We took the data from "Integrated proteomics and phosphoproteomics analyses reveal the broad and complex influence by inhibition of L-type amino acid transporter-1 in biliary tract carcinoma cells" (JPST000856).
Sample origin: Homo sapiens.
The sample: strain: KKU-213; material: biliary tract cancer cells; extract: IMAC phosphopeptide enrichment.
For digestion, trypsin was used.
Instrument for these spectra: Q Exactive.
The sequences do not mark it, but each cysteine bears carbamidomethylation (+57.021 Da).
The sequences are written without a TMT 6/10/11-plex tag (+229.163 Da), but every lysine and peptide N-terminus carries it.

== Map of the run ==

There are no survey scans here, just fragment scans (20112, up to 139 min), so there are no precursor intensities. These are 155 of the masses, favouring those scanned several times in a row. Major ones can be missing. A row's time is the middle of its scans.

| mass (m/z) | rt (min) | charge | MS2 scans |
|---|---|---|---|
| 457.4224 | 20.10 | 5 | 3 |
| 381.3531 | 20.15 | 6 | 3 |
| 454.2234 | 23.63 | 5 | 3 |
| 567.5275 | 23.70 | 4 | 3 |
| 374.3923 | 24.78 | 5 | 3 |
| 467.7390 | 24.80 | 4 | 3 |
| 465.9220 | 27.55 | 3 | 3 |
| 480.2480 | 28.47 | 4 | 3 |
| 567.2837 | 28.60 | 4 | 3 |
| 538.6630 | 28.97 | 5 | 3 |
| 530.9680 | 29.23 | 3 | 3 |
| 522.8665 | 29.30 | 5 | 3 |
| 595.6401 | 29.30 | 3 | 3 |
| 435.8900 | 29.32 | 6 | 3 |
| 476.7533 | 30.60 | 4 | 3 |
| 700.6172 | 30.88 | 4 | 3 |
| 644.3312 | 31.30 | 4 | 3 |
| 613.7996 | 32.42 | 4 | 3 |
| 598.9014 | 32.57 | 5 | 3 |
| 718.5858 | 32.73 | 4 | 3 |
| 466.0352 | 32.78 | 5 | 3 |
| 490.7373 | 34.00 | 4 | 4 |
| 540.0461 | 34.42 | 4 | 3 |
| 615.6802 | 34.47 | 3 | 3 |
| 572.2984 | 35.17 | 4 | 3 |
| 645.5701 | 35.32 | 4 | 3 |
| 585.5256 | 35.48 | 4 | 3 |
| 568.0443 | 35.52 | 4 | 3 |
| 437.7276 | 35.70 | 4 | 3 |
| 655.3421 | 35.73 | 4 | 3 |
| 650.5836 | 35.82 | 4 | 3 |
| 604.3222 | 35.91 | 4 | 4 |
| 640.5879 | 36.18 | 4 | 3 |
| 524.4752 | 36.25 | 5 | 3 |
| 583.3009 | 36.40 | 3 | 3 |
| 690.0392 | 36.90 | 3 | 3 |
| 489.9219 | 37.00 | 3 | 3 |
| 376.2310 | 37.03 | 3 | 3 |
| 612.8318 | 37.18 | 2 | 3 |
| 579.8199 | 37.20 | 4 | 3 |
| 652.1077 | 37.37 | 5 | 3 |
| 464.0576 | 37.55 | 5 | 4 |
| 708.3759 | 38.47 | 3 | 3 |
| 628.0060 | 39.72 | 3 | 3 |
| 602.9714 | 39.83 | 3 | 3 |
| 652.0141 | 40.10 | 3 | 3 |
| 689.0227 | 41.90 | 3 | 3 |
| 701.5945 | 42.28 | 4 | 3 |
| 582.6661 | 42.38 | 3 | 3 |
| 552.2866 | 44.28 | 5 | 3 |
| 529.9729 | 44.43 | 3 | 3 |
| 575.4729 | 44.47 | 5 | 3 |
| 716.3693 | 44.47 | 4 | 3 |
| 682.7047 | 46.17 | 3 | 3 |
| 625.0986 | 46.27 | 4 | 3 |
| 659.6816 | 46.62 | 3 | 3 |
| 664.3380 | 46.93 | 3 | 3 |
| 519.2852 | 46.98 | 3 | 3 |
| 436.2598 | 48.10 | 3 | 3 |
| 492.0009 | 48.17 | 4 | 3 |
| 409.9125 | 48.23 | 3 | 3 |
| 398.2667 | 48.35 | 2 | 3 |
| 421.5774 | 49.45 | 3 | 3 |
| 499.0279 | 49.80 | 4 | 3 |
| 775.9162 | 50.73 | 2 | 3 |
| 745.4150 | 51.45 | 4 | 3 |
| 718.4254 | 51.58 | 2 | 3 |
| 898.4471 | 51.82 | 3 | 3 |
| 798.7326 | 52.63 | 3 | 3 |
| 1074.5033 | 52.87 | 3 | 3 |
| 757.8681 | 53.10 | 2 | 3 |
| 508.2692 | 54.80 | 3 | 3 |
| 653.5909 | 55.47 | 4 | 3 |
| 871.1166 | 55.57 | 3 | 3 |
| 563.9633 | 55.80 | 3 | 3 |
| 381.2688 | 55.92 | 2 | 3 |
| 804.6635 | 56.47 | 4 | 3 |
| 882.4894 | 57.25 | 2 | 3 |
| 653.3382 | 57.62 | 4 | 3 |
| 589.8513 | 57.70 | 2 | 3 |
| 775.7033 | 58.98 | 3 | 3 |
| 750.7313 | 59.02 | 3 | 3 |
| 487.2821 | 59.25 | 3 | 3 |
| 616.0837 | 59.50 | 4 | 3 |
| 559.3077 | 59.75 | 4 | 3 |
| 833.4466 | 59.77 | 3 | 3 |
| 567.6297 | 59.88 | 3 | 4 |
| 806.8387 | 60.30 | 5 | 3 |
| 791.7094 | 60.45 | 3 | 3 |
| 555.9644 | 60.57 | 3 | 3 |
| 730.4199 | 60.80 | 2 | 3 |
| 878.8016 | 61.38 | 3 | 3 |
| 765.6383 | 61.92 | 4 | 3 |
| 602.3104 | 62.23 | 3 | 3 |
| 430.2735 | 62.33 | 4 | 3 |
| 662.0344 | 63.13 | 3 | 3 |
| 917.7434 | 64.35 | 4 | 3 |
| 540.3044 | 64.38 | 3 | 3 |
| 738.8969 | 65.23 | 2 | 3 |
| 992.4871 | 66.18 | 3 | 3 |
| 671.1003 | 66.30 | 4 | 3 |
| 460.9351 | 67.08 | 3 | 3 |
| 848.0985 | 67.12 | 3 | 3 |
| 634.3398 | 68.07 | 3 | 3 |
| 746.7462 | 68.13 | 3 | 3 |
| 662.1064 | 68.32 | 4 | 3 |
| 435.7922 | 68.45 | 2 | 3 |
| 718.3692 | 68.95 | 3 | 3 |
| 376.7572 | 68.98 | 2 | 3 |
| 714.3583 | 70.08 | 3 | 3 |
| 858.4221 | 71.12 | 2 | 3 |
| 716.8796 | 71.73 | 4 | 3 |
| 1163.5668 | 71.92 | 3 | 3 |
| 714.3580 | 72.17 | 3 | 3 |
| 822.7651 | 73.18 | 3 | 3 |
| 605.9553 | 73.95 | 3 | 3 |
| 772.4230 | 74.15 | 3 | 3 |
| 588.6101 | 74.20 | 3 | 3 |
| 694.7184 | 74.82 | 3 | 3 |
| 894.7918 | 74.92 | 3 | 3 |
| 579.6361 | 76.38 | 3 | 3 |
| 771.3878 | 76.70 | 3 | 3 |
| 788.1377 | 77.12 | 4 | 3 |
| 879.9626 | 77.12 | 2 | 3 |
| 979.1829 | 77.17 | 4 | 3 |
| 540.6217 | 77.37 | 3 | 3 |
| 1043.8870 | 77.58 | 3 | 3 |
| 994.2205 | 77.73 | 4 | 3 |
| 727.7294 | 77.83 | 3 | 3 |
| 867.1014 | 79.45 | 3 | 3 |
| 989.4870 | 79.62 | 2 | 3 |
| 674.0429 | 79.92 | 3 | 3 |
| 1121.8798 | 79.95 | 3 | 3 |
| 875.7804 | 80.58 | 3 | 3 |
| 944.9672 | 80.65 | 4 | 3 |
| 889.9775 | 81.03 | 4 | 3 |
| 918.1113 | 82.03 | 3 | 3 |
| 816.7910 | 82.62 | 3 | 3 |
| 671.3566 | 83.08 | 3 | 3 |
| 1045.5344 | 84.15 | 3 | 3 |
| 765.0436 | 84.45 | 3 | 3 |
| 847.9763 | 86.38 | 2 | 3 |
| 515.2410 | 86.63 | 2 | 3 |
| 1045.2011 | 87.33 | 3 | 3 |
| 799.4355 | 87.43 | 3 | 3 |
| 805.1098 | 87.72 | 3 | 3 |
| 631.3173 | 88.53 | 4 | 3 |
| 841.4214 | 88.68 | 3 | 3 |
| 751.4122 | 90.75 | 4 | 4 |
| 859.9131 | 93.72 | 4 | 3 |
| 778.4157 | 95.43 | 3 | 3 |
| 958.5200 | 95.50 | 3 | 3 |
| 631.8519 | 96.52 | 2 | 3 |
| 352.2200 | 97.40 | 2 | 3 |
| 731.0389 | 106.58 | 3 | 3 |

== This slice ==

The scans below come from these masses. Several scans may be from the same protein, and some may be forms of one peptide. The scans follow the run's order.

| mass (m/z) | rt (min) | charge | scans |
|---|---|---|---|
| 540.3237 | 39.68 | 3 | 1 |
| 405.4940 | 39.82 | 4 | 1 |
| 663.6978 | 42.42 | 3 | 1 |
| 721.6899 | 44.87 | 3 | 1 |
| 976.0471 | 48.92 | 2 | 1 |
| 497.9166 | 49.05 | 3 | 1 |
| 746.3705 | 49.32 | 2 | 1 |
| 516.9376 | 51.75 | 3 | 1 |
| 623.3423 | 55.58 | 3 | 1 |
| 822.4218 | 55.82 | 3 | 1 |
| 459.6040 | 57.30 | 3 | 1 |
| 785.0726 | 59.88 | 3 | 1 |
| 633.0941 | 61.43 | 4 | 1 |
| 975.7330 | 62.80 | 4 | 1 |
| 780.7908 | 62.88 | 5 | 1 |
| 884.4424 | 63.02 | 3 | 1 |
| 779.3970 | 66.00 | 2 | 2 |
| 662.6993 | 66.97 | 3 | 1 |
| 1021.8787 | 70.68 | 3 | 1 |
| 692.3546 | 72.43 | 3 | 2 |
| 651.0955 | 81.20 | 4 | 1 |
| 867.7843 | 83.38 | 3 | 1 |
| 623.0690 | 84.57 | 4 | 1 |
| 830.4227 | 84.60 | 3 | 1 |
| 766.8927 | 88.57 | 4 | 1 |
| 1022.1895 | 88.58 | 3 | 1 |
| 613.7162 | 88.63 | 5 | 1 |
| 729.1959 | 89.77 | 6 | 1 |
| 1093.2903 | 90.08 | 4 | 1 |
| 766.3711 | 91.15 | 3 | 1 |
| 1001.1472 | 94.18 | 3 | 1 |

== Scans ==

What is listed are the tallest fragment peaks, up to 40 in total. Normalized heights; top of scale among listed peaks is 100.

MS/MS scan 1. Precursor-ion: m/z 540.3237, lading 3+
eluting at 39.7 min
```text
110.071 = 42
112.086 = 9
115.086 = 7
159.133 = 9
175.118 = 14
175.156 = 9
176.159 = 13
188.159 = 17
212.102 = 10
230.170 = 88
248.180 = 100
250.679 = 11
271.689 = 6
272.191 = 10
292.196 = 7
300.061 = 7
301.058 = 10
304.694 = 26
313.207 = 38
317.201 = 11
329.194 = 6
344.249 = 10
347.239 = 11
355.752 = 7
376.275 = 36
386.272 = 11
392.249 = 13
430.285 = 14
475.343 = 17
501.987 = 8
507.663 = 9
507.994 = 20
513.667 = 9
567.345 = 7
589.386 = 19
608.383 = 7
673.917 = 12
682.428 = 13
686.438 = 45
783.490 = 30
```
Peptide call: RRT[Phospho]LPPNVK [confident, 99%]
Labelled peaks:
230.170 → cleaved tag
686.438 → y(4)
313.207 → b(3)-H3PO4 2+
376.275 → y(1)
783.490 → y(5)
589.386 → y(3)
475.343 → y(2)
392.249 → y(5) 2+
386.272 → b(1)
507.663 → precursor-H3PO4 3+
112.086 → R-NH3 immonium
271.689 → b(2) 2+

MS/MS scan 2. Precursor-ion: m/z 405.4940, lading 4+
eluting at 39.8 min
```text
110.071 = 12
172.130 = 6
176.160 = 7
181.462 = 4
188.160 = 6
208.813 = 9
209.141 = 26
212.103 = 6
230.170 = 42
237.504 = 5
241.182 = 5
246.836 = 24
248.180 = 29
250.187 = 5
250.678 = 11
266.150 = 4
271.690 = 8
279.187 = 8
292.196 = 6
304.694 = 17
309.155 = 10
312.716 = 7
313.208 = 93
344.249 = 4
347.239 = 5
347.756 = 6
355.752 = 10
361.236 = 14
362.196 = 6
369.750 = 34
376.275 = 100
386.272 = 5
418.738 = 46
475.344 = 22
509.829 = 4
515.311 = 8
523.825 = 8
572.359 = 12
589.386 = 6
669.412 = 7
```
The same neutral mass as scan 1, in a different charge state and at about the same time. The peaks in common include that scan's b(1), b(2) 2+, y(1), y(2) and y(3).
Peptide call: RRT[Phospho]LPPNVK [confident, 99%]
Labelled peaks:
376.275 → y(1)
313.208 → b(3)-H3PO4 2+
418.738 → b(4) 2+
230.170 → cleaved tag
369.750 → b(4)-H3PO4 2+
475.344 → y(2)
572.359 → y(3)-NH3
309.155 → internal PPN
523.825 → b(7)-H3PO4 2+
271.690 → b(2) 2+
669.412 → y(4)-NH3
212.103 → internal PN
362.196 → b(3) 2+
589.386 → y(3)
386.272 → b(1)
181.462 → b(2) 3+

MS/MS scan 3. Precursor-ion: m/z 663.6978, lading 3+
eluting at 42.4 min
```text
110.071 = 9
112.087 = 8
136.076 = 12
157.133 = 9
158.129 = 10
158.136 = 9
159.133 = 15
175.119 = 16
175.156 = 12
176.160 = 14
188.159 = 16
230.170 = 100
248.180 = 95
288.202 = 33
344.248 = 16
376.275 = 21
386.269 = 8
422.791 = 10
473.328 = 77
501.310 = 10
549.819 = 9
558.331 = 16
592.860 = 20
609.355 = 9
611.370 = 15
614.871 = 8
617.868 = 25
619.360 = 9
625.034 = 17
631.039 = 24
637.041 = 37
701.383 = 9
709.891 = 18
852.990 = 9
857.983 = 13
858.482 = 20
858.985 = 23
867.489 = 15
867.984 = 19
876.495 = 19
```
Peptide call: RKEENFSS[Phospho]PK [fairly confident, 90%] / RKEENFS[Phospho]SPK [doubtful, 5%]
These differ only in where the modification sits.
Labelled peaks (first sequence):
230.170 → cleaved tag
473.328 → y(2)
631.039 → precursor-H3PO4 3+
376.275 → y(1)
709.891 → b(8)-H3PO4 2+
558.331 → b(5) 2+
501.310 → b(4) 2+
549.819 → b(5)-NH3 2+
386.269 → b(1)
112.087 → R-NH3 immonium

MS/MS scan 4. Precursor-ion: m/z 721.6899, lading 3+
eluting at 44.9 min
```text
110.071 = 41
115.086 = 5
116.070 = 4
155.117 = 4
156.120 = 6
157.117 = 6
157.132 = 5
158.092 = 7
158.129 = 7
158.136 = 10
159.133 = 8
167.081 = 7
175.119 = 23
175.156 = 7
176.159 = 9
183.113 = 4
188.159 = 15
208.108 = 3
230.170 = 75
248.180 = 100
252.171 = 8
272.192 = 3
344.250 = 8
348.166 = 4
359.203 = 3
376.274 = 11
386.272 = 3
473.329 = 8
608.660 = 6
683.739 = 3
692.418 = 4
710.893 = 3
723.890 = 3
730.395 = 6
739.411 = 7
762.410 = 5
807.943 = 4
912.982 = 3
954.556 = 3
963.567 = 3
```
Peptide call: no peptide assigned

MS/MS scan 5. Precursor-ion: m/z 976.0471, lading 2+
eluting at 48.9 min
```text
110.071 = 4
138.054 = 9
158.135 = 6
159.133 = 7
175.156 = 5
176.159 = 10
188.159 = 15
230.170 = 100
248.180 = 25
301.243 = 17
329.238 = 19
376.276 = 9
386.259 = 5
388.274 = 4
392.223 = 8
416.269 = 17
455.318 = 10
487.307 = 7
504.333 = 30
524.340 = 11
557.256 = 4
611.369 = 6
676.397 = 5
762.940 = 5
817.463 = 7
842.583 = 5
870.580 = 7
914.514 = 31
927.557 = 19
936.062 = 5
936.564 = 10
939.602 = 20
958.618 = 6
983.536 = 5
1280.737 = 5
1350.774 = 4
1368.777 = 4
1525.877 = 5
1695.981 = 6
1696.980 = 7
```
Peptide call: VSPKS[Phospho]PPTDQK [confident, 99%]
Labelled peaks:
230.170 → cleaved tag
914.514 → y(6)
504.333 → y(2)
939.602 → b(5)-H3PO4
329.238 → b(1)
416.269 → b(2)
301.243 → a(1)
376.276 → y(1)
817.463 → y(5)
487.307 → y(2)-NH3
870.580 → b(4)
842.583 → a(4)
983.536 → y(7)-H3PO4
762.940 → y(10)-H3PO4 2+
388.274 → a(2)

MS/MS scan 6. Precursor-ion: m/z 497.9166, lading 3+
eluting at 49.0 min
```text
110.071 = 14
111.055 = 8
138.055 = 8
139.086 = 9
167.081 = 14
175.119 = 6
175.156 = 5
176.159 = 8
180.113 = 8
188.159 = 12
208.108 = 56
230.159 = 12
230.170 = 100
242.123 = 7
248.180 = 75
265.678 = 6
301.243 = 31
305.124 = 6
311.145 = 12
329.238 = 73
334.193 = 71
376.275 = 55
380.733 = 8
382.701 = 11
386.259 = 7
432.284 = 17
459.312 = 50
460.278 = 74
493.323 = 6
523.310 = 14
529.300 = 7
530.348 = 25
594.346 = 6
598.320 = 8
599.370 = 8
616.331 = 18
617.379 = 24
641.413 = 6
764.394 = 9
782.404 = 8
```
Peptide call: VMSS[Phospho]PSAM[Oxidation]K [leaning, 75%] / VMS[Phospho]SPSAM[Oxidation]K [doubtful, 20%]
These differ only in where the modification sits.
Labelled peaks (first sequence):
230.170 → cleaved tag
460.278 → b(2)
329.238 → b(1)
376.275 → y(1)
459.312 → y(2)-CH4SO
301.243 → a(1)
530.348 → y(3)-CH4SO
617.379 → y(4)-CH4SO
616.331 → b(4)-H3PO4
432.284 → a(2)
523.310 → y(2)
529.300 → b(3)-H2O
594.346 → y(3)

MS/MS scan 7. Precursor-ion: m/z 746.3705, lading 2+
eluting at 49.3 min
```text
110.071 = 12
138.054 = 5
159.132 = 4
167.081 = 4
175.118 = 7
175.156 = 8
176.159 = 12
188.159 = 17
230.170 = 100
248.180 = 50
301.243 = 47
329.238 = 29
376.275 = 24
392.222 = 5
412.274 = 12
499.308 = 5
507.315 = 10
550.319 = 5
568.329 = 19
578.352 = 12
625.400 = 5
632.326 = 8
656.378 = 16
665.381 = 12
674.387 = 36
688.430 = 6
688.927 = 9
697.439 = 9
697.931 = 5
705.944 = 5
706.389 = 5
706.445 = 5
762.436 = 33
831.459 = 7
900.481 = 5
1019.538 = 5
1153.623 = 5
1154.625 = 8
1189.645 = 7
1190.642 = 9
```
Peptide call: VM[Oxidation]SS[Phospho]PSAMK [fairly confident, 85%] / VM[Oxidation]S[Phospho]SPSAMK [doubtful, 10%]
These differ only in where the modification sits.
Labelled peaks (first sequence):
230.170 → cleaved tag
301.243 → a(1)
762.436 → y(5)
329.238 → b(1)
376.275 → y(1)
665.381 → y(4)
578.352 → y(3)
412.274 → b(2)-CH4SO
507.315 → y(2)
632.326 → b(4)-H3PO4
831.459 → y(6)-H3PO4
499.308 → b(3)-CH4SO

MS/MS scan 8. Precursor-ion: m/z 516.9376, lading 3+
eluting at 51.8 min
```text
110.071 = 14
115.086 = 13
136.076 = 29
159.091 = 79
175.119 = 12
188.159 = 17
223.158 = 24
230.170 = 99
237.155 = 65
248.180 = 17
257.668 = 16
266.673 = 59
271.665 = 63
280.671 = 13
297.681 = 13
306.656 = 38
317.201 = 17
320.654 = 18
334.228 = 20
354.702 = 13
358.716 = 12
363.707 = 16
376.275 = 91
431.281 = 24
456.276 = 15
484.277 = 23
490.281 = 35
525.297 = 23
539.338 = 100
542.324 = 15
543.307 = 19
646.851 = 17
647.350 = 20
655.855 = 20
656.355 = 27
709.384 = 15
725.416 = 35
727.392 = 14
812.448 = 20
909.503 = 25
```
Peptide call: SRS[Phospho]PSWYK [confident, 99%]
Labelled peaks:
539.338 → y(2)
230.170 → cleaved tag
376.275 → y(1)
159.091 → W immonium
237.155 → b(2) 2+
271.665 → b(3)-H3PO4 2+
725.416 → y(3)
136.076 → Y immonium
909.503 → y(5)
484.277 → precursor-H3PO4 3+
812.448 → y(4)
320.654 → b(3) 2+
317.201 → b(1)
363.707 → b(5)-H3PO4 2+
456.276 → b(2)-NH3
542.324 → b(3)-H3PO4
354.702 → y(3)-NH3 2+

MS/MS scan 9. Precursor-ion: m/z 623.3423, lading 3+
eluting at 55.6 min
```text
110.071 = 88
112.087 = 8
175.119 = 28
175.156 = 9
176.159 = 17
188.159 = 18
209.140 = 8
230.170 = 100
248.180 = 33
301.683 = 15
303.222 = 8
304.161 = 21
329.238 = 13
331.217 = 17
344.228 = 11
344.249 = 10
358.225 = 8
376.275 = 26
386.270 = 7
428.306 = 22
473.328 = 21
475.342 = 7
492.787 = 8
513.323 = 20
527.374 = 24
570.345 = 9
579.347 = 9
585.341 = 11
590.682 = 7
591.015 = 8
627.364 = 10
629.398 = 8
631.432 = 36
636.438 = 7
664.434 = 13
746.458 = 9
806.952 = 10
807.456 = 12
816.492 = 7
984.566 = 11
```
Peptide call: RFS[Phospho]LAPPKEER [fairly confident, 90%]
Labelled peaks:
230.170 → cleaved tag
175.119 → y(1)
304.161 → y(2)
301.683 → b(3)-H3PO4 2+
984.566 → y(6)
591.015 → precursor-H3PO4 3+ M+1
358.225 → b(4)-H3PO4 2+
112.087 → R-NH3 immonium
492.787 → y(6) 2+
590.682 → precursor-H3PO4 3+
386.270 → b(1)

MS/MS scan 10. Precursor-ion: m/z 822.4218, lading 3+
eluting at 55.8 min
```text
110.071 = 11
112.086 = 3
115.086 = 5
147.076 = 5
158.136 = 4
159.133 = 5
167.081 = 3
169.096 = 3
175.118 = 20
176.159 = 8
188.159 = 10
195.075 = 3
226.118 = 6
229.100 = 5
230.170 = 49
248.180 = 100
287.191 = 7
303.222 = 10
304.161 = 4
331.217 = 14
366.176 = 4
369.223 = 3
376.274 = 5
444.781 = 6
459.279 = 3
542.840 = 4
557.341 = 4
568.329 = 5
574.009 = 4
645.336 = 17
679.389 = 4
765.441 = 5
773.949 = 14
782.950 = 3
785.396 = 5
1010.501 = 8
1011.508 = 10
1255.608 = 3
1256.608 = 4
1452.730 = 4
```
Peptide call: unassigned

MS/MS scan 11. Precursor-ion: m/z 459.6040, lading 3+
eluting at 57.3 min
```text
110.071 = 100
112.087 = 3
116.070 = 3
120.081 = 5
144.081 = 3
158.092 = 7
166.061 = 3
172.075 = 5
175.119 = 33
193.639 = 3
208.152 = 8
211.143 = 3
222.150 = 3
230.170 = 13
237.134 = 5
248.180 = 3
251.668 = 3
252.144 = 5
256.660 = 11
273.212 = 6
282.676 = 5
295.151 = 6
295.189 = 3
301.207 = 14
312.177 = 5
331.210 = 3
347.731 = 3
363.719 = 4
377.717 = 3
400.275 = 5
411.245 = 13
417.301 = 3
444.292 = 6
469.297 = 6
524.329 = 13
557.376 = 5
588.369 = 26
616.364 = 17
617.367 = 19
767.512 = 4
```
Peptide call: RGS[Phospho]PLLIGVR [confident, 99%]
Labelled peaks:
175.119 → y(1)
230.170 → cleaved tag
256.660 → b(3)-H3PO4 2+
158.092 → y(1)-NH3
444.292 → y(4)
312.177 → y(8) 3+
557.376 → y(5)
767.512 → y(7)
193.639 → b(1) 2+
331.210 → y(3)
112.087 → R-NH3 immonium
222.150 → b(2) 2+

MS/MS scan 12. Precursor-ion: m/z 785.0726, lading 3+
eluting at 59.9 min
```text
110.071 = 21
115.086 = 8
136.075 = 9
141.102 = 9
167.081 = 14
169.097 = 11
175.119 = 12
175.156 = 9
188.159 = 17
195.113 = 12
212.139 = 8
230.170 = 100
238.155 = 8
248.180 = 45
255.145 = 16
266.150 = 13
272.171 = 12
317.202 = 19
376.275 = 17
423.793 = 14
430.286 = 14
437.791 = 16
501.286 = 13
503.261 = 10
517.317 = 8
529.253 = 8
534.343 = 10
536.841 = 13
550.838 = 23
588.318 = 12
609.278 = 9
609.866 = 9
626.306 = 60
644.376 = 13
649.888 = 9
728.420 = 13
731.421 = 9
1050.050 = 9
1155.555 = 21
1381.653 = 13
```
Peptide call: SLSKPEPTYVS[Phospho]PPCPR [confident, 99%]
Labelled peaks:
230.170 → cleaved tag
626.306 → y(5)
550.838 → b(6) 2+
1155.555 → y(10)-H3PO4
317.202 → b(1)
255.145 → y(2)-NH3
437.791 → b(4) 2+
430.286 → b(2)
1381.653 → y(12)-H3PO4
272.171 → y(2)
175.119 → y(1)
731.421 → b(9) 2+
136.075 → Y immonium
649.888 → b(8) 2+
609.278 → y(5)-NH3
529.253 → y(4)
517.317 → b(3)

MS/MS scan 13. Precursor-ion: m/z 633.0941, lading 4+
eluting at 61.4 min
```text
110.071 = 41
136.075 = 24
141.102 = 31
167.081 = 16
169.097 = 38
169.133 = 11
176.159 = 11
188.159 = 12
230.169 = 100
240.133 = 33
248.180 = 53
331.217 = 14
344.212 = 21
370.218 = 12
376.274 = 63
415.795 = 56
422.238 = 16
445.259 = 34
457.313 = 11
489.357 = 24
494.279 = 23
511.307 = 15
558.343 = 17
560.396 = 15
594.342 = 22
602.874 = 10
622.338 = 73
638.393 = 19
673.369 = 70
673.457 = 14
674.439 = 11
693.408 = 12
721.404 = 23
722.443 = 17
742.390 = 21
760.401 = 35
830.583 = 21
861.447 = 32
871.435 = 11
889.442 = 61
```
Peptide call: NTLDSEVPAAYQT[Phospho]PKK [confident, 99%]
Labelled peaks:
230.169 → cleaved tag
673.369 → b(4)
376.274 → y(1)
889.442 → b(6)
415.795 → y(3) 2+
169.097 → internal PA
760.401 → b(5)
445.259 → b(2)
240.133 → internal PAA
861.447 → a(6)
141.102 → internal PA-CO
136.075 → Y immonium
830.583 → y(3)
742.390 → b(5)-H2O
344.212 → b(1)
638.393 → y(7)-H3PO4 2+
558.343 → b(3)
722.443 → y(9)-H3PO4 2+
871.435 → b(6)-H2O
457.313 → y(4)-H3PO4 2+
602.874 → y(6)-H3PO4 2+

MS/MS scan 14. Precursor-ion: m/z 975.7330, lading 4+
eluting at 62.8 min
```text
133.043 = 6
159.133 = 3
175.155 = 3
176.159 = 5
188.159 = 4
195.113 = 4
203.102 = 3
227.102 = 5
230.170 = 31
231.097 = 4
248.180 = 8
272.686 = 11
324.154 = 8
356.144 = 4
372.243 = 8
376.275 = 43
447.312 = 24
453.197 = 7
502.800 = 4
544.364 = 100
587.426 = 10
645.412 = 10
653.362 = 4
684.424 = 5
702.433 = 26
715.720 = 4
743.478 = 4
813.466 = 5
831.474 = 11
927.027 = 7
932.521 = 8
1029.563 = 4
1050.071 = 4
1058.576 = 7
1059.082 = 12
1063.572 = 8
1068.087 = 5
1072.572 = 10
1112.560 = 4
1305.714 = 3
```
Peptide call: KSS[Phospho]FNVSDVARPEAAGSPPEEGGCTEGTPAK [tentative, 55%] / KS[Phospho]SFNVSDVARPEAAGSPPEEGGCTEGTPAK [doubtful, 35%]
These differ only in where the modification sits.
Labelled peaks (first sequence):
544.364 → y(3)
376.275 → y(1)
230.170 → cleaved tag
702.433 → y(5)
447.312 → y(2)
831.474 → y(6)
272.686 → y(3) 2+
645.412 → y(4)
587.426 → b(1)
1072.572 → b(17)-H3PO4 2+
324.154 → internal PPE
932.521 → y(7)
372.243 → b(3)-H3PO4 2+
453.197 → internal PPEE
133.043 → C(cam) immonium
227.102 → internal PE
684.424 → y(5)-H2O
813.466 → a(3)
653.362 → b(8)-H3PO4 2+
743.478 → b(3)-H3PO4
502.800 → b(5)-H3PO4 2+
231.097 → internal TE
1112.560 → b(17)-H2O 2+
356.144 → internal PEE
195.113 → internal PP
203.102 → internal TE-CO
1305.714 → b(8)-H3PO4

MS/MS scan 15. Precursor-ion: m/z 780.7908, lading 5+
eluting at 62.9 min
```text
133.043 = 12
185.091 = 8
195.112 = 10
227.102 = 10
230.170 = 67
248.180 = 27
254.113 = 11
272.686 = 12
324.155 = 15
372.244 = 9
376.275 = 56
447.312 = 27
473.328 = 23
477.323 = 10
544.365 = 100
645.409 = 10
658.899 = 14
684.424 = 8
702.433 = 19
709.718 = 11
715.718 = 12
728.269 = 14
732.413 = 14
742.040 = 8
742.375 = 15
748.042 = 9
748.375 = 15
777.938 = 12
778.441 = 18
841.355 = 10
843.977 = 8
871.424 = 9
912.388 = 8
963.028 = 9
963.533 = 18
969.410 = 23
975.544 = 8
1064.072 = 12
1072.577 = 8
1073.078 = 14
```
Peptide call: KSS[Phospho]FNVSDVARPEAAGSPPEEGGCTEGTPAK [tentative, 40%] / KS[Phospho]SFNVSDVARPEAAGSPPEEGGCTEGTPAK [doubtful, 35%] / KSSFNVSDVARPEAAGS[Phospho]PPEEGGCTEGTPAK [doubtful, 5%] / KSSFNVS[Phospho]DVARPEAAGSPPEEGGCTEGTPAK [doubtful, 5%]
These differ only in where the modification sits.
Labelled peaks (first sequence):
544.365 → y(3)
230.170 → cleaved tag
376.275 → y(1)
447.312 → y(2)
702.433 → y(5)
748.375 → b(17) 3+ M+1
324.155 → internal PPE
1073.078 → b(17)-H3PO4 2+ M+1
133.043 → C(cam) immonium
272.686 → y(3) 2+
645.409 → y(4)
748.042 → b(17) 3+
871.424 → y(24) 3+
372.244 → b(3)-H3PO4 2+
684.424 → y(5)-H2O
1072.577 → b(17)-H3PO4 2+

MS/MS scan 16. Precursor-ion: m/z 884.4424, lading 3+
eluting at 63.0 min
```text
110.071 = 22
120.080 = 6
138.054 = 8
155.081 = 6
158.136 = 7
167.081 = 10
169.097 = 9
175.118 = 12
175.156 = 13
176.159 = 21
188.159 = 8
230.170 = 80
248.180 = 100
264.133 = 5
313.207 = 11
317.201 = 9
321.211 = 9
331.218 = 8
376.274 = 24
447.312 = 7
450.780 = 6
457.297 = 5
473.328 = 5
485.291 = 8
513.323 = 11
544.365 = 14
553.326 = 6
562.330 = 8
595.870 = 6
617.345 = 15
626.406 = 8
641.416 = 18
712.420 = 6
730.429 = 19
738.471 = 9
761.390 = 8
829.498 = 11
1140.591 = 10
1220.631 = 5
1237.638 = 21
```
Peptide call: TPKDS[Phospho]PGIPPS[Phospho]ANAHQLFR [leaning, 70%] / T[Phospho]PKDS[Phospho]PGIPPSANAHQLFR [doubtful, 15%]
These differ only in where the modification sits.
Labelled peaks (first sequence):
230.170 → cleaved tag
110.071 → H immonium
175.118 → y(1)
331.218 → b(1)
485.291 → b(5)-H3PO4 2+
562.330 → b(7)-H3PO4 2+
450.780 → b(4) 2+
120.080 → F immonium

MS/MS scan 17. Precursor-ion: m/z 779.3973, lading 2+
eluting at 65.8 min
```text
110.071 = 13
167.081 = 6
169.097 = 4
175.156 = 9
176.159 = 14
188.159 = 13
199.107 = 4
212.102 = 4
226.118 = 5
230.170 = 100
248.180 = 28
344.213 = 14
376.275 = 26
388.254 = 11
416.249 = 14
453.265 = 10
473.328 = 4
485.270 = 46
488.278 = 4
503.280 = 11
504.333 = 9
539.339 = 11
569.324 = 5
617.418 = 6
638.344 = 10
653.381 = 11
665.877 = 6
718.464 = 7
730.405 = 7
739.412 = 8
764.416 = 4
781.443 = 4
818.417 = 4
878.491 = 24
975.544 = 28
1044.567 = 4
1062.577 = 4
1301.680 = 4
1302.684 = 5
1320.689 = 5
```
Peptide call: WS[Phospho]PPQNYK [confident, 99%]
Labelled peaks:
230.170 → cleaved tag
485.270 → b(2)-H3PO4
975.544 → y(6)
376.275 → y(1)
878.491 → y(5)
416.249 → b(1)
539.339 → y(2)
653.381 → y(3)
388.254 → a(1)
730.405 → precursor-H3PO4 2+
1044.567 → y(7)-H3PO4
781.443 → y(4)
488.278 → y(6) 2+
764.416 → y(4)-NH3

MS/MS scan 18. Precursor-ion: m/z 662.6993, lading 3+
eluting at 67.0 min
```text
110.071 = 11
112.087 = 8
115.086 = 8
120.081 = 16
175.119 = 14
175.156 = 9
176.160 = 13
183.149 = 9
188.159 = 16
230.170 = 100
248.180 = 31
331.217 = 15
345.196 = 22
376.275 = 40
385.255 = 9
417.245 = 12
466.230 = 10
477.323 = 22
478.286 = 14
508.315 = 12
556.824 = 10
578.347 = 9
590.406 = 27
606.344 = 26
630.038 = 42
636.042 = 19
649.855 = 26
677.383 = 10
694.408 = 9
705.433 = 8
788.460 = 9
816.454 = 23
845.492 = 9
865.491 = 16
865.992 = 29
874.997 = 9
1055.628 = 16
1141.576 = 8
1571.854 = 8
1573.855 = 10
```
Peptide call: TFQARPLS[Phospho]ADLTK [confident, 99%]
Labelled peaks:
230.170 → cleaved tag
630.038 → precursor-H3PO4 3+
376.275 → y(1)
590.406 → y(3)
649.855 → b(10)-H3PO4 2+
606.344 → b(3)
816.454 → b(5)-NH3
477.323 → y(2)
120.081 → F immonium
1055.628 → y(8)-H3PO4
331.217 → b(1)
478.286 → b(2)
417.245 → b(5) 2+
677.383 → b(4)
556.824 → b(8)-H3PO4 2+
578.347 → a(3)
845.492 → y(6)-H3PO4
705.433 → y(4)
112.087 → R-NH3 immonium

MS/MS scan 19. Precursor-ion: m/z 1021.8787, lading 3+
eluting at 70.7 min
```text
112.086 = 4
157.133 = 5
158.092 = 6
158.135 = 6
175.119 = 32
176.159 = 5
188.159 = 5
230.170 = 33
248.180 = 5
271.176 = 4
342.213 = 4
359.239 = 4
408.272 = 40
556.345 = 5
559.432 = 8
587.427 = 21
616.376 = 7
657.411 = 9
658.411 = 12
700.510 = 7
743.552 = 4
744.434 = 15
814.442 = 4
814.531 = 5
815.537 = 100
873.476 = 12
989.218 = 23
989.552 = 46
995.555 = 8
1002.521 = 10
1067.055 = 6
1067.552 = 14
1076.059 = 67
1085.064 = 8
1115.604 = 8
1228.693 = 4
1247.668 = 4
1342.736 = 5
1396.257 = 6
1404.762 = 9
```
Peptide call: KLDPAQSAS[Phospho]RENLLEEQGSIALR [tentative, 60%] / KLDPAQS[Phospho]ASRENLLEEQGSIALR [doubtful, 35%]
These differ only in where the modification sits.
Labelled peaks (first sequence):
815.537 → b(3)
1076.059 → y(20)-H3PO4 2+
989.552 → precursor-H3PO4 3+ M+1
408.272 → b(3) 2+
230.170 → cleaved tag
175.119 → y(1)
989.218 → precursor-H3PO4 3+
587.427 → b(1)
744.434 → y(7)
873.476 → y(8)
1002.521 → y(9)
559.432 → a(1)
1115.604 → y(10)
700.510 → b(2)
616.376 → y(6)
158.092 → y(1)-NH3
1396.257 → b(22)-H3PO4 2+
1342.736 → y(12)
556.345 → b(6) 2+
271.176 → y(2)-NH3
814.442 → y(14) 2+
1228.693 → y(11)
112.086 → R-NH3 immonium
1247.668 → b(19)-H3PO4 2+
359.239 → y(3)
342.213 → y(3)-NH3

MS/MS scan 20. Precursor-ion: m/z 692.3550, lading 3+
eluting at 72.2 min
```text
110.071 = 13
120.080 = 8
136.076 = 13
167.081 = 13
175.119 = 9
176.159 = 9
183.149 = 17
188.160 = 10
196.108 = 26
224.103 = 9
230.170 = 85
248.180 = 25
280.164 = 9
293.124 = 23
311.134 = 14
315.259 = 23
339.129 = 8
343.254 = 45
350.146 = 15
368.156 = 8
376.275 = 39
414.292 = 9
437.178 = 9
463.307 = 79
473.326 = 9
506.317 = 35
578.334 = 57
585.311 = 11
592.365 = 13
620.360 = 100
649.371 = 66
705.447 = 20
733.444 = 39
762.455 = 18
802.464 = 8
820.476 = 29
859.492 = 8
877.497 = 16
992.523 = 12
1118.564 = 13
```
Peptide call: unidentified

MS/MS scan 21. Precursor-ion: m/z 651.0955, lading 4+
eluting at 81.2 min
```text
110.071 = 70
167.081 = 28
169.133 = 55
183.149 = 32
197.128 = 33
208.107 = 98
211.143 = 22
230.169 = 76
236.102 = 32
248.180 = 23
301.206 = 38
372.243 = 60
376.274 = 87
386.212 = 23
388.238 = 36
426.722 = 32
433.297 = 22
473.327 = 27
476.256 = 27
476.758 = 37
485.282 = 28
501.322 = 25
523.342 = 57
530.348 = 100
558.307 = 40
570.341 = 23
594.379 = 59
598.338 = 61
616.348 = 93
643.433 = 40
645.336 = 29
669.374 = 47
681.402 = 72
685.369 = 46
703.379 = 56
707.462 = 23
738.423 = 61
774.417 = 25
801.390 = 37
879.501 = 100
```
Peptide call: ASLDSAGGSGSS[Phospho]PILLPTPVVGGPR [tentative, 50%] / ASLDSAGGS[Phospho]GSSPILLPTPVVGGPR [doubtful, 20%] / ASLDSAGGSGS[Phospho]SPILLPTPVVGGPR [doubtful, 15%]
These differ only in where the modification sits.
Labelled peaks (first sequence):
879.501 → y(9)
616.348 → b(4)
230.169 → cleaved tag
681.402 → y(7)
598.338 → b(4)-H2O
703.379 → b(5)
685.369 → b(5)-H2O
301.206 → b(1)
388.238 → b(2)
485.282 → y(5)
473.327 → a(3)
501.322 → b(3)
774.417 → b(6)
386.212 → y(4)

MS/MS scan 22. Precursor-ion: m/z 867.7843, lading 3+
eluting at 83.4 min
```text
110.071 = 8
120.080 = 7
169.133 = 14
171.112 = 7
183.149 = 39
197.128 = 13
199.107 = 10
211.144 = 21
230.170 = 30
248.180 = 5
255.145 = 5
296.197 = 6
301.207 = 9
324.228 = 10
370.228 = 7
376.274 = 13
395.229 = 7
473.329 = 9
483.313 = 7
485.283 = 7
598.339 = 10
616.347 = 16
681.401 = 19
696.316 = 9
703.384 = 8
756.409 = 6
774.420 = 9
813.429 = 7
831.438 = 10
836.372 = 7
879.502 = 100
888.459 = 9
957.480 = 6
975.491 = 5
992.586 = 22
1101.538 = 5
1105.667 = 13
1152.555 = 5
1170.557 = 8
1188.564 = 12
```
Peptide call: ASLDSAGGSGSS[Phospho]PILLPTPVVGGPR [tentative, 50%] / ASLDSAGGSGS[Phospho]SPILLPTPVVGGPR [tentative, 40%]
These differ only in where the modification sits.
Labelled peaks (first sequence):
879.502 → y(9)
183.149 → internal PI-CO
230.170 → cleaved tag
992.586 → y(10)
211.144 → internal PI
681.401 → y(7)
616.347 → b(4)
169.133 → internal PV-CO
197.128 → internal PV
1105.667 → y(11)
1188.564 → b(12)-H3PO4
598.339 → b(4)-H2O
831.438 → b(7)
324.228 → internal PIL
199.107 → internal PT
301.207 → b(1)
473.329 → a(3)
888.459 → b(8)
774.420 → b(6)
703.384 → b(5)
370.228 → b(2)-H2O
395.229 → internal PTPV
483.313 → b(3)-H2O
485.283 → y(5)
171.112 → internal PT-CO
813.429 → b(7)-H2O
756.409 → b(6)-H2O
957.480 → b(9)-H2O
296.197 → internal PVV
1101.538 → b(11)-H2O
255.145 → y(2)-NH3
975.491 → b(9)

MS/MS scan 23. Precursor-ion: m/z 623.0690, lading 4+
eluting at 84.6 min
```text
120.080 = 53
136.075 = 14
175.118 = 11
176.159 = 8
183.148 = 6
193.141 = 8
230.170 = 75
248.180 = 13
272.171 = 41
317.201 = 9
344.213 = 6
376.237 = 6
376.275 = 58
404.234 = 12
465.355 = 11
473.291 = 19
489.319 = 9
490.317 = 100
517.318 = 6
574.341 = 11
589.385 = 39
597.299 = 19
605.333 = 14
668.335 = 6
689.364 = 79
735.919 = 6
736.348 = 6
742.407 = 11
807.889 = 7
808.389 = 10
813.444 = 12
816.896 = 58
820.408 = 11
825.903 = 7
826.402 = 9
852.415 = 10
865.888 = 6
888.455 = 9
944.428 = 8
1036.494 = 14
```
Peptide call: SSLGDMFS[Phospho]PIRDDAVVNK [confident, 99%]
Labelled peaks:
490.317 → y(2)
689.364 → b(5)
230.170 → cleaved tag
376.275 → y(1)
816.896 → b(13)-H3PO4 2+
120.080 → F immonium
589.385 → y(3)
597.299 → internal PIRDD
473.291 → y(2)-NH3
1036.494 → b(8)-H3PO4
404.234 → b(2)
820.408 → b(6)
574.341 → b(4)
852.415 → b(14)-H3PO4 2+
317.201 → b(1)
489.319 → a(3)
376.237 → a(2)
517.318 → b(3)
865.888 → b(13) 2+
668.335 → internal PIRDDA

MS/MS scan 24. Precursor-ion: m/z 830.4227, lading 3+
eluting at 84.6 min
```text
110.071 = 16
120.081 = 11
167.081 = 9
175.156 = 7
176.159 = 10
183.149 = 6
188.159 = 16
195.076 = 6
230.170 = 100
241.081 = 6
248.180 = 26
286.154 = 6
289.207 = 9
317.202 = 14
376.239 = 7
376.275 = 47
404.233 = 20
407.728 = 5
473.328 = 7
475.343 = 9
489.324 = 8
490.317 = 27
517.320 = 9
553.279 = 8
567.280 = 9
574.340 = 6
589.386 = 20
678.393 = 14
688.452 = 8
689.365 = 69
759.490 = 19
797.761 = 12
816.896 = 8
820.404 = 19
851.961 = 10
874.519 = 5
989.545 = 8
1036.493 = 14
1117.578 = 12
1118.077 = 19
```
Same neutral mass as scan 23, in a different charge state and at about the same time. Recurring here: that scan's b(2), b(3), b(4), b(5), b(6), y(1), y(2) and y(3).
Peptide call: SSLGDMFS[Phospho]PIRDDAVVNK [confident, 99%]
Labelled peaks:
230.170 → cleaved tag
689.365 → b(5)
376.275 → y(1)
490.317 → y(2)
589.386 → y(3)
404.233 → b(2)
759.490 → y(5)
820.404 → b(6)
678.393 → y(10) 2+
317.202 → b(1)
1036.493 → b(8)-H3PO4
797.761 → precursor-H3PO4 3+
120.081 → F immonium
851.961 → y(13)-H3PO4 2+
517.320 → b(3)
289.207 → a(1)
489.324 → a(3)
816.896 → b(13)-H3PO4 2+
989.545 → y(7)
688.452 → y(4)
376.239 → a(2)
574.340 → b(4)
874.519 → y(6)

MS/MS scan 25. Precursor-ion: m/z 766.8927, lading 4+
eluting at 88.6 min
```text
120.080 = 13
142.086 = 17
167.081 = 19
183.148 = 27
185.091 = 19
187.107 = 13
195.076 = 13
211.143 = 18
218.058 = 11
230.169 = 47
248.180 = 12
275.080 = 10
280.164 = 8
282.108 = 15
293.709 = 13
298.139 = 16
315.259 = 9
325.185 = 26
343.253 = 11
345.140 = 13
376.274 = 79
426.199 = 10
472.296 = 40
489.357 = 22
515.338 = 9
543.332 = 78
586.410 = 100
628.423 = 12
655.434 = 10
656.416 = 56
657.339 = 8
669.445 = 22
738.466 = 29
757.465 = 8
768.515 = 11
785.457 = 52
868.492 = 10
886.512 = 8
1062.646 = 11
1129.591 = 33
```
Peptide call: LEAIETQDPSLGCGLPLNCT[Phospho]PIK [confident, 98%]
Labelled peaks:
586.410 → y(3)
376.274 → y(1)
543.332 → b(3)
656.416 → b(4)
785.457 → b(5)
230.169 → cleaved tag
472.296 → b(2)
1129.591 → b(8)
183.148 → internal LP-CO
325.185 → internal PLN
489.357 → y(2)
669.445 → y(4)-H3PO4
185.091 → internal PS
167.081 → internal PS-H2O
211.143 → internal LP
345.140 → internal TQD
293.709 → y(3) 2+
628.423 → a(4)
343.253 → b(1)
218.058 → internal GC
868.492 → b(6)-H2O
275.080 → internal NC
515.338 → a(3)
315.259 → a(1)
757.465 → a(5)
886.512 → b(6)

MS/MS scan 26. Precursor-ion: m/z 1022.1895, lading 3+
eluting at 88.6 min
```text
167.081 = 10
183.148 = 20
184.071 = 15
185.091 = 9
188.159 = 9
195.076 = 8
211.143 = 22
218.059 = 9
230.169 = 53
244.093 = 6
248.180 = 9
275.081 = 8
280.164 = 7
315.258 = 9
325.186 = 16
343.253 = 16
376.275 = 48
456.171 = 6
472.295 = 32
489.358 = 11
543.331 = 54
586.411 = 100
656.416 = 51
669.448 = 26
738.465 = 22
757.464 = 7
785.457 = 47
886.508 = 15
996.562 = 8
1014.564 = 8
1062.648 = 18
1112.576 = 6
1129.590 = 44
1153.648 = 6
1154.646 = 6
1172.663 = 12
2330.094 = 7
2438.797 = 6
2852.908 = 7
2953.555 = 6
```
The same neutral mass as scan 25, in a different charge state and at about the same time. The peaks in common include that scan's b(3), b(4), b(5), b(6), b(8), y(1), y(2) and y(3).
Peptide call: LEAIETQDPSLGCGLPLNCT[Phospho]PIK [confident, 99%]
Labelled peaks:
586.411 → y(3)
543.331 → b(3)
230.169 → cleaved tag
656.416 → b(4)
376.275 → y(1)
785.457 → b(5)
1129.590 → b(8)
472.295 → b(2)
669.448 → y(4)-H3PO4
211.143 → internal LP
183.148 → internal LP-CO
325.186 → internal PLN
343.253 → b(1)
886.508 → b(6)
489.358 → y(2)
167.081 → internal PS-H2O
218.059 → internal GC
315.258 → a(1)
185.091 → internal PS
1014.564 → b(7)
996.562 → b(7)-H2O
275.081 → internal NC
757.464 → a(5)
1154.646 → y(8)-H3PO4 M+1
244.093 → internal QD
1153.648 → y(8)-H3PO4

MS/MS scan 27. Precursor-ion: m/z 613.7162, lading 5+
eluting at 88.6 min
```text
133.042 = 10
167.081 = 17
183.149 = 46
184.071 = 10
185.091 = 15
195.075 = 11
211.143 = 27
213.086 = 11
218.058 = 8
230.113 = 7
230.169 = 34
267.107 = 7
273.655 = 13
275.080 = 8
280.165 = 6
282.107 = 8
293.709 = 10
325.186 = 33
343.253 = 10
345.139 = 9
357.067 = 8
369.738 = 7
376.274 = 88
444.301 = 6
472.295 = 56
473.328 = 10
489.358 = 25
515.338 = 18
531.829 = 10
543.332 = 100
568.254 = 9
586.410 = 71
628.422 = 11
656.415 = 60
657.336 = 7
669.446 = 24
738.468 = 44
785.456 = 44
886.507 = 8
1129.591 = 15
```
The same neutral mass as scan 26, in a different charge state and at about the same time. Shared peaks include scan 26's b(3), b(4), b(5), b(6), b(8), y(1), y(2) and y(3).
Peptide call: LEAIETQDPSLGCGLPLNCT[Phospho]PIK [confident, 98%]
Labelled peaks:
543.332 → b(3)
376.274 → y(1)
586.410 → y(3)
656.415 → b(4)
472.295 → b(2)
183.149 → internal LP-CO
785.456 → b(5)
230.169 → cleaved tag
325.186 → internal PLN
211.143 → internal LP
489.358 → y(2)
669.446 → y(4)-H3PO4
515.338 → a(3)
167.081 → internal PS-H2O
1129.591 → b(8)
185.091 → internal PS
628.422 → a(4)
213.086 → internal DP
343.253 → b(1)
133.042 → C(cam) immonium
293.709 → y(3) 2+
345.139 → internal TQD
218.058 → internal GC
275.080 → internal NC
886.507 → b(6)
230.113 → internal TQ
444.301 → a(2)

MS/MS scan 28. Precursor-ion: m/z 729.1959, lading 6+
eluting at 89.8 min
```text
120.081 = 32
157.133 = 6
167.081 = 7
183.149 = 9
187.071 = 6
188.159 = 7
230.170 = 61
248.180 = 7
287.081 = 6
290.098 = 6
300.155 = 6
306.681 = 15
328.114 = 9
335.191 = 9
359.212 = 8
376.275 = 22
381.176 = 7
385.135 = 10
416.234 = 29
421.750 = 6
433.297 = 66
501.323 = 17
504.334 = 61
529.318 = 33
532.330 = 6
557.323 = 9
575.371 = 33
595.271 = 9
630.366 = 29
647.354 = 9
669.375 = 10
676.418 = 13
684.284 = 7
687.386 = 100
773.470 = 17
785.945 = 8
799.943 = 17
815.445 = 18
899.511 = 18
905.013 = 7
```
Peptide call: EGITGPPADSSKPIGPDDAIDALSSDFTCGS[Phospho]PTAAGK [fairly confident, 90%]
Labelled peaks:
687.386 → b(5)
433.297 → y(2)
230.170 → cleaved tag
504.334 → y(3)
529.318 → b(3)
575.371 → y(4)
120.081 → F immonium
630.366 → b(4)
416.234 → b(2)
376.275 → y(1)
815.445 → internal PADSSK
899.511 → y(8)-H3PO4
799.943 → b(12) 2+
501.323 → a(3)
773.470 → y(6)
676.418 → y(5)
385.135 → internal GPDD
669.375 → b(5)-H2O
595.271 → internal PIGPDD
328.114 → internal PDD
647.354 → internal DSSK
359.212 → b(1)
381.176 → internal PPAD
905.013 → b(14) 2+
421.750 → y(7)-H3PO4 2+
290.098 → internal DSS
300.155 → internal DAI
532.330 → internal SSK
187.071 → internal AD

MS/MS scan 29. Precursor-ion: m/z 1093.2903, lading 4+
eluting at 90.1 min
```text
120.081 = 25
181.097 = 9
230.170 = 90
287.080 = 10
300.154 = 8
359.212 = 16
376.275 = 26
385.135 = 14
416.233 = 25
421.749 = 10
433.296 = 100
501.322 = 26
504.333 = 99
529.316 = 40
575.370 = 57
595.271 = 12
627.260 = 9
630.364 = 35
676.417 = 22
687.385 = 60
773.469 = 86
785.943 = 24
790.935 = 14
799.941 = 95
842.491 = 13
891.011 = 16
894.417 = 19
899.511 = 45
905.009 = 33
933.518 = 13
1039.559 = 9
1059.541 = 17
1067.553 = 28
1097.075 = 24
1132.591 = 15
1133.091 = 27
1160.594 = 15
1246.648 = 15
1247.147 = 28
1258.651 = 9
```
The same neutral mass as scan 28, in a different charge state and at about the same time. The peaks in common include that scan's b(12) 2+, b(14) 2+, y(1), y(2), y(3), y(4), y(5) and y(6).
Peptide call: EGITGPPADSSKPIGPDDAIDALSSDFTCGS[Phospho]PTAAGK [confident, 99%]
Labelled peaks:
433.296 → y(2)
504.333 → y(3)
799.941 → b(12) 2+
230.170 → cleaved tag
773.469 → y(6)
687.385 → b(5)
575.370 → y(4)
899.511 → y(8)-H3PO4
529.316 → b(3)
630.364 → b(4)
905.009 → b(14) 2+
1247.147 → b(21) 2+ M+1
1067.553 → b(9)
1133.091 → b(19) 2+ M+1
376.275 → y(1)
501.322 → a(3)
416.233 → b(2)
120.081 → F immonium
1097.075 → b(18) 2+
676.417 → y(5)
1059.541 → y(9)-H3PO4
359.212 → b(1)
1246.648 → b(21) 2+
1132.591 → b(19) 2+
1160.594 → y(10)-H3PO4
790.935 → b(12)-H2O 2+
385.135 → internal GPDD
933.518 → b(15) 2+
842.491 → y(7)-H3PO4
595.271 → internal PIGPDD
421.749 → y(7)-H3PO4 2+
1039.559 → b(17) 2+
627.260 → internal PDDAID
300.154 → internal DAI

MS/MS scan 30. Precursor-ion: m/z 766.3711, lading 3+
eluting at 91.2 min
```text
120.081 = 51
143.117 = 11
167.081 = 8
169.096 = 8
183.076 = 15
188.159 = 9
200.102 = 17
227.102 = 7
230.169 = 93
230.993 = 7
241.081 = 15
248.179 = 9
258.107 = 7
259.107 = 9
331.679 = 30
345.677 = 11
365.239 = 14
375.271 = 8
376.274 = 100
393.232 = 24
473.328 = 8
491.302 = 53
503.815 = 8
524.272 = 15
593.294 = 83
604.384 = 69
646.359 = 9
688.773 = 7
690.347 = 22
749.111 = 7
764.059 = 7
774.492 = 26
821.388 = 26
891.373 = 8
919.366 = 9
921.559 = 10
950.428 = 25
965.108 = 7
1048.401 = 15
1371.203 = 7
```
Peptide call: YMS[Phospho]PMEAQEFGILDK [confident, 99%]
Labelled peaks:
376.274 → y(1)
230.169 → cleaved tag
593.294 → b(3)-H3PO4
604.384 → y(3)
491.302 → y(2)
120.081 → F immonium
821.388 → b(5)-H3PO4
774.492 → y(5)
950.428 → b(6)-H3PO4
393.232 → b(1)
690.347 → b(4)-H3PO4
200.102 → internal AQ
1048.401 → b(6)
524.272 → b(2)
365.239 → a(1)
921.559 → y(6)
919.366 → b(5)
891.373 → a(5)
258.107 → internal QE

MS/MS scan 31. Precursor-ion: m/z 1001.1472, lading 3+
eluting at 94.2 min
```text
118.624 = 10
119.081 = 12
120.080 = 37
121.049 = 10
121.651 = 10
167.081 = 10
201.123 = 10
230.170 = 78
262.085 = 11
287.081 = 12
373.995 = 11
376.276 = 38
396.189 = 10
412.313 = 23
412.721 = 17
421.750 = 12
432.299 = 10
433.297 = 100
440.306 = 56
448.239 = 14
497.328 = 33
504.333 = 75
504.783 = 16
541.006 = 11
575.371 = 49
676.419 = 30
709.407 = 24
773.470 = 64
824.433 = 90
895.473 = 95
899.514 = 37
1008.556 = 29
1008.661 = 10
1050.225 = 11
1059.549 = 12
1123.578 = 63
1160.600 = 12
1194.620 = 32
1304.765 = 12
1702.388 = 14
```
Against scan 28, this peptide measures about 1368.71 Da lighter. Recurring here: scan 28's y(1), y(2), y(3), y(4), y(5) and y(6).
Peptide call: PIGPDDAIDALSSDFTCGS[Phospho]PTAAGK [confident, 99%]
Labelled peaks:
433.297 → y(2)
895.473 → b(7)
824.433 → b(6)
230.170 → cleaved tag
504.333 → y(3)
773.470 → y(6)
1123.578 → b(9)
440.306 → b(2)
575.371 → y(4)
376.276 → y(1)
120.080 → F immonium
899.514 → y(8)-H3PO4
497.328 → b(3)
1194.620 → b(10)
676.419 → y(5)
1008.556 → b(8)
709.407 → b(5)
412.313 → a(2)
1160.600 → y(10)-H3PO4
421.750 → y(7)-H3PO4 2+
1059.549 → y(9)-H3PO4
262.085 → internal TC
201.123 → internal LS

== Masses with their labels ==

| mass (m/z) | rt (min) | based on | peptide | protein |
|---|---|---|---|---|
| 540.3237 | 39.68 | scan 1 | RRT[Phospho]LPPNVK | KIAA1671 |
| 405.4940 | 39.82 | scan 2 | RRT[Phospho]LPPNVK | KIAA1671 |
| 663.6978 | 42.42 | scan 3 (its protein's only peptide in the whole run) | RKEENFSS[Phospho]PK (site uncertain) | SMC6 (rests on one peptide) |
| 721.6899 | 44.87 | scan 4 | not assigned | - |
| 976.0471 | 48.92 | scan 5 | VSPKS[Phospho]PPTDQK | KIAA1671 |
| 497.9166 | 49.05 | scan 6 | VMSS[Phospho]PSAM[Oxidation]K (site uncertain) | BARD1 |
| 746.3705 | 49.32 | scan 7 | VM[Oxidation]SS[Phospho]PSAMK (site uncertain) | BARD1 |
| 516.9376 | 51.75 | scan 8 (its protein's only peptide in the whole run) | SRS[Phospho]PSWYK | VRK2 (rests on one peptide) |
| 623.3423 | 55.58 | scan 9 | RFS[Phospho]LAPPKEER | CCDC88C |
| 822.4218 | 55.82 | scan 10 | not assigned | - |
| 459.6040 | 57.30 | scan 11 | RGS[Phospho]PLLIGVR | GFPT1 (or a close relative) |
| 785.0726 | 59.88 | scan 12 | SLSKPEPTYVS[Phospho]PPCPR | TICRR |
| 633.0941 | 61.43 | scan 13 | NTLDSEVPAAYQT[Phospho]PKK | TICRR |
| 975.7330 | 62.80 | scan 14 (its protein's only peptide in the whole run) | KSS[Phospho]FNVSDVARPEAAGSPPEEGGCTEGTPAK (site uncertain) | ARHGAP45 (rests on one peptide) |
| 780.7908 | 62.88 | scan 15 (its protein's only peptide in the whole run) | KSS[Phospho]FNVSDVARPEAAGSPPEEGGCTEGTPAK (site uncertain) | ARHGAP45 (rests on one peptide) |
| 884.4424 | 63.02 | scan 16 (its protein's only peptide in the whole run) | TPKDS[Phospho]PGIPPS[Phospho]ANAHQLFR (site uncertain) | RPS6KA3 (rests on one peptide) |
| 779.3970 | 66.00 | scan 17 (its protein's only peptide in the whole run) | WS[Phospho]PPQNYK | ZFYVE19 (rests on one peptide) |
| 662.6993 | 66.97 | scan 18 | TFQARPLS[Phospho]ADLTK | KIAA1671 |
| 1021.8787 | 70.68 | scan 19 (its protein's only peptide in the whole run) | KLDPAQSAS[Phospho]RENLLEEQGSIALR (site uncertain) | SPTAN1 (rests on one peptide) |
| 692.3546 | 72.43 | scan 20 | not assigned | - |
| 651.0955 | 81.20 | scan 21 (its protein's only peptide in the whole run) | ASLDSAGGSGSS[Phospho]PILLPTPVVGGPR (site uncertain) | RTKN (rests on one peptide) |
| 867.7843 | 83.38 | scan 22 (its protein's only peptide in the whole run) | ASLDSAGGSGSS[Phospho]PILLPTPVVGGPR (site uncertain) | RTKN (rests on one peptide) |
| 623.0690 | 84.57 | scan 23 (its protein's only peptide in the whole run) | SSLGDMFS[Phospho]PIRDDAVVNK | NEDD1 (rests on one peptide) |
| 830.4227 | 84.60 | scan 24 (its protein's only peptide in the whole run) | SSLGDMFS[Phospho]PIRDDAVVNK | NEDD1 (rests on one peptide) |
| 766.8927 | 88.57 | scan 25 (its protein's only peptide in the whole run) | LEAIETQDPSLGCGLPLNCT[Phospho]PIK | ASF1B (rests on one peptide) |
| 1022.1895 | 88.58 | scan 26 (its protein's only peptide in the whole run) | LEAIETQDPSLGCGLPLNCT[Phospho]PIK | ASF1B (rests on one peptide) |
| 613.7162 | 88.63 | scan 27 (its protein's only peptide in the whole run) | LEAIETQDPSLGCGLPLNCT[Phospho]PIK | ASF1B (rests on one peptide) |
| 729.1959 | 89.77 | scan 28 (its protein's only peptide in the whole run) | EGITGPPADSSKPIGPDDAIDALSSDFTCGS[Phospho]PTAAGK | CAST (rests on one peptide) |
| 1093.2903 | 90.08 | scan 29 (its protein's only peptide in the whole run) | EGITGPPADSSKPIGPDDAIDALSSDFTCGS[Phospho]PTAAGK | CAST (rests on one peptide) |
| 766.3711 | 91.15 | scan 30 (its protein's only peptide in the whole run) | YMS[Phospho]PMEAQEFGILDK | CLPP (rests on one peptide) |
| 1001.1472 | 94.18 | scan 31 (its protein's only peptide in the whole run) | PIGPDDAIDALSSDFTCGS[Phospho]PTAAGK | CAST (rests on one peptide) |

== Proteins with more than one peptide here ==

- Scans 1, 2, 5 and 18: 3 peptides of Uncharacterized protein KIAA1671 (KIAA1671, Q9BY89). These scans cover residues 501-513, 949-957 and 1362-1372 of its 1806 residues.
- Scans 12 and 13: 2 peptides of Treslin (TICRR, Q7Z2Z1). These scans cover residues 1093-1108 and 1613-1628 of its 1910 residues.
- Scans 28, 29 and 31: 2 peptides of Calpastatin (CAST, P20810). These scans cover residues 213-249 of its 708 residues.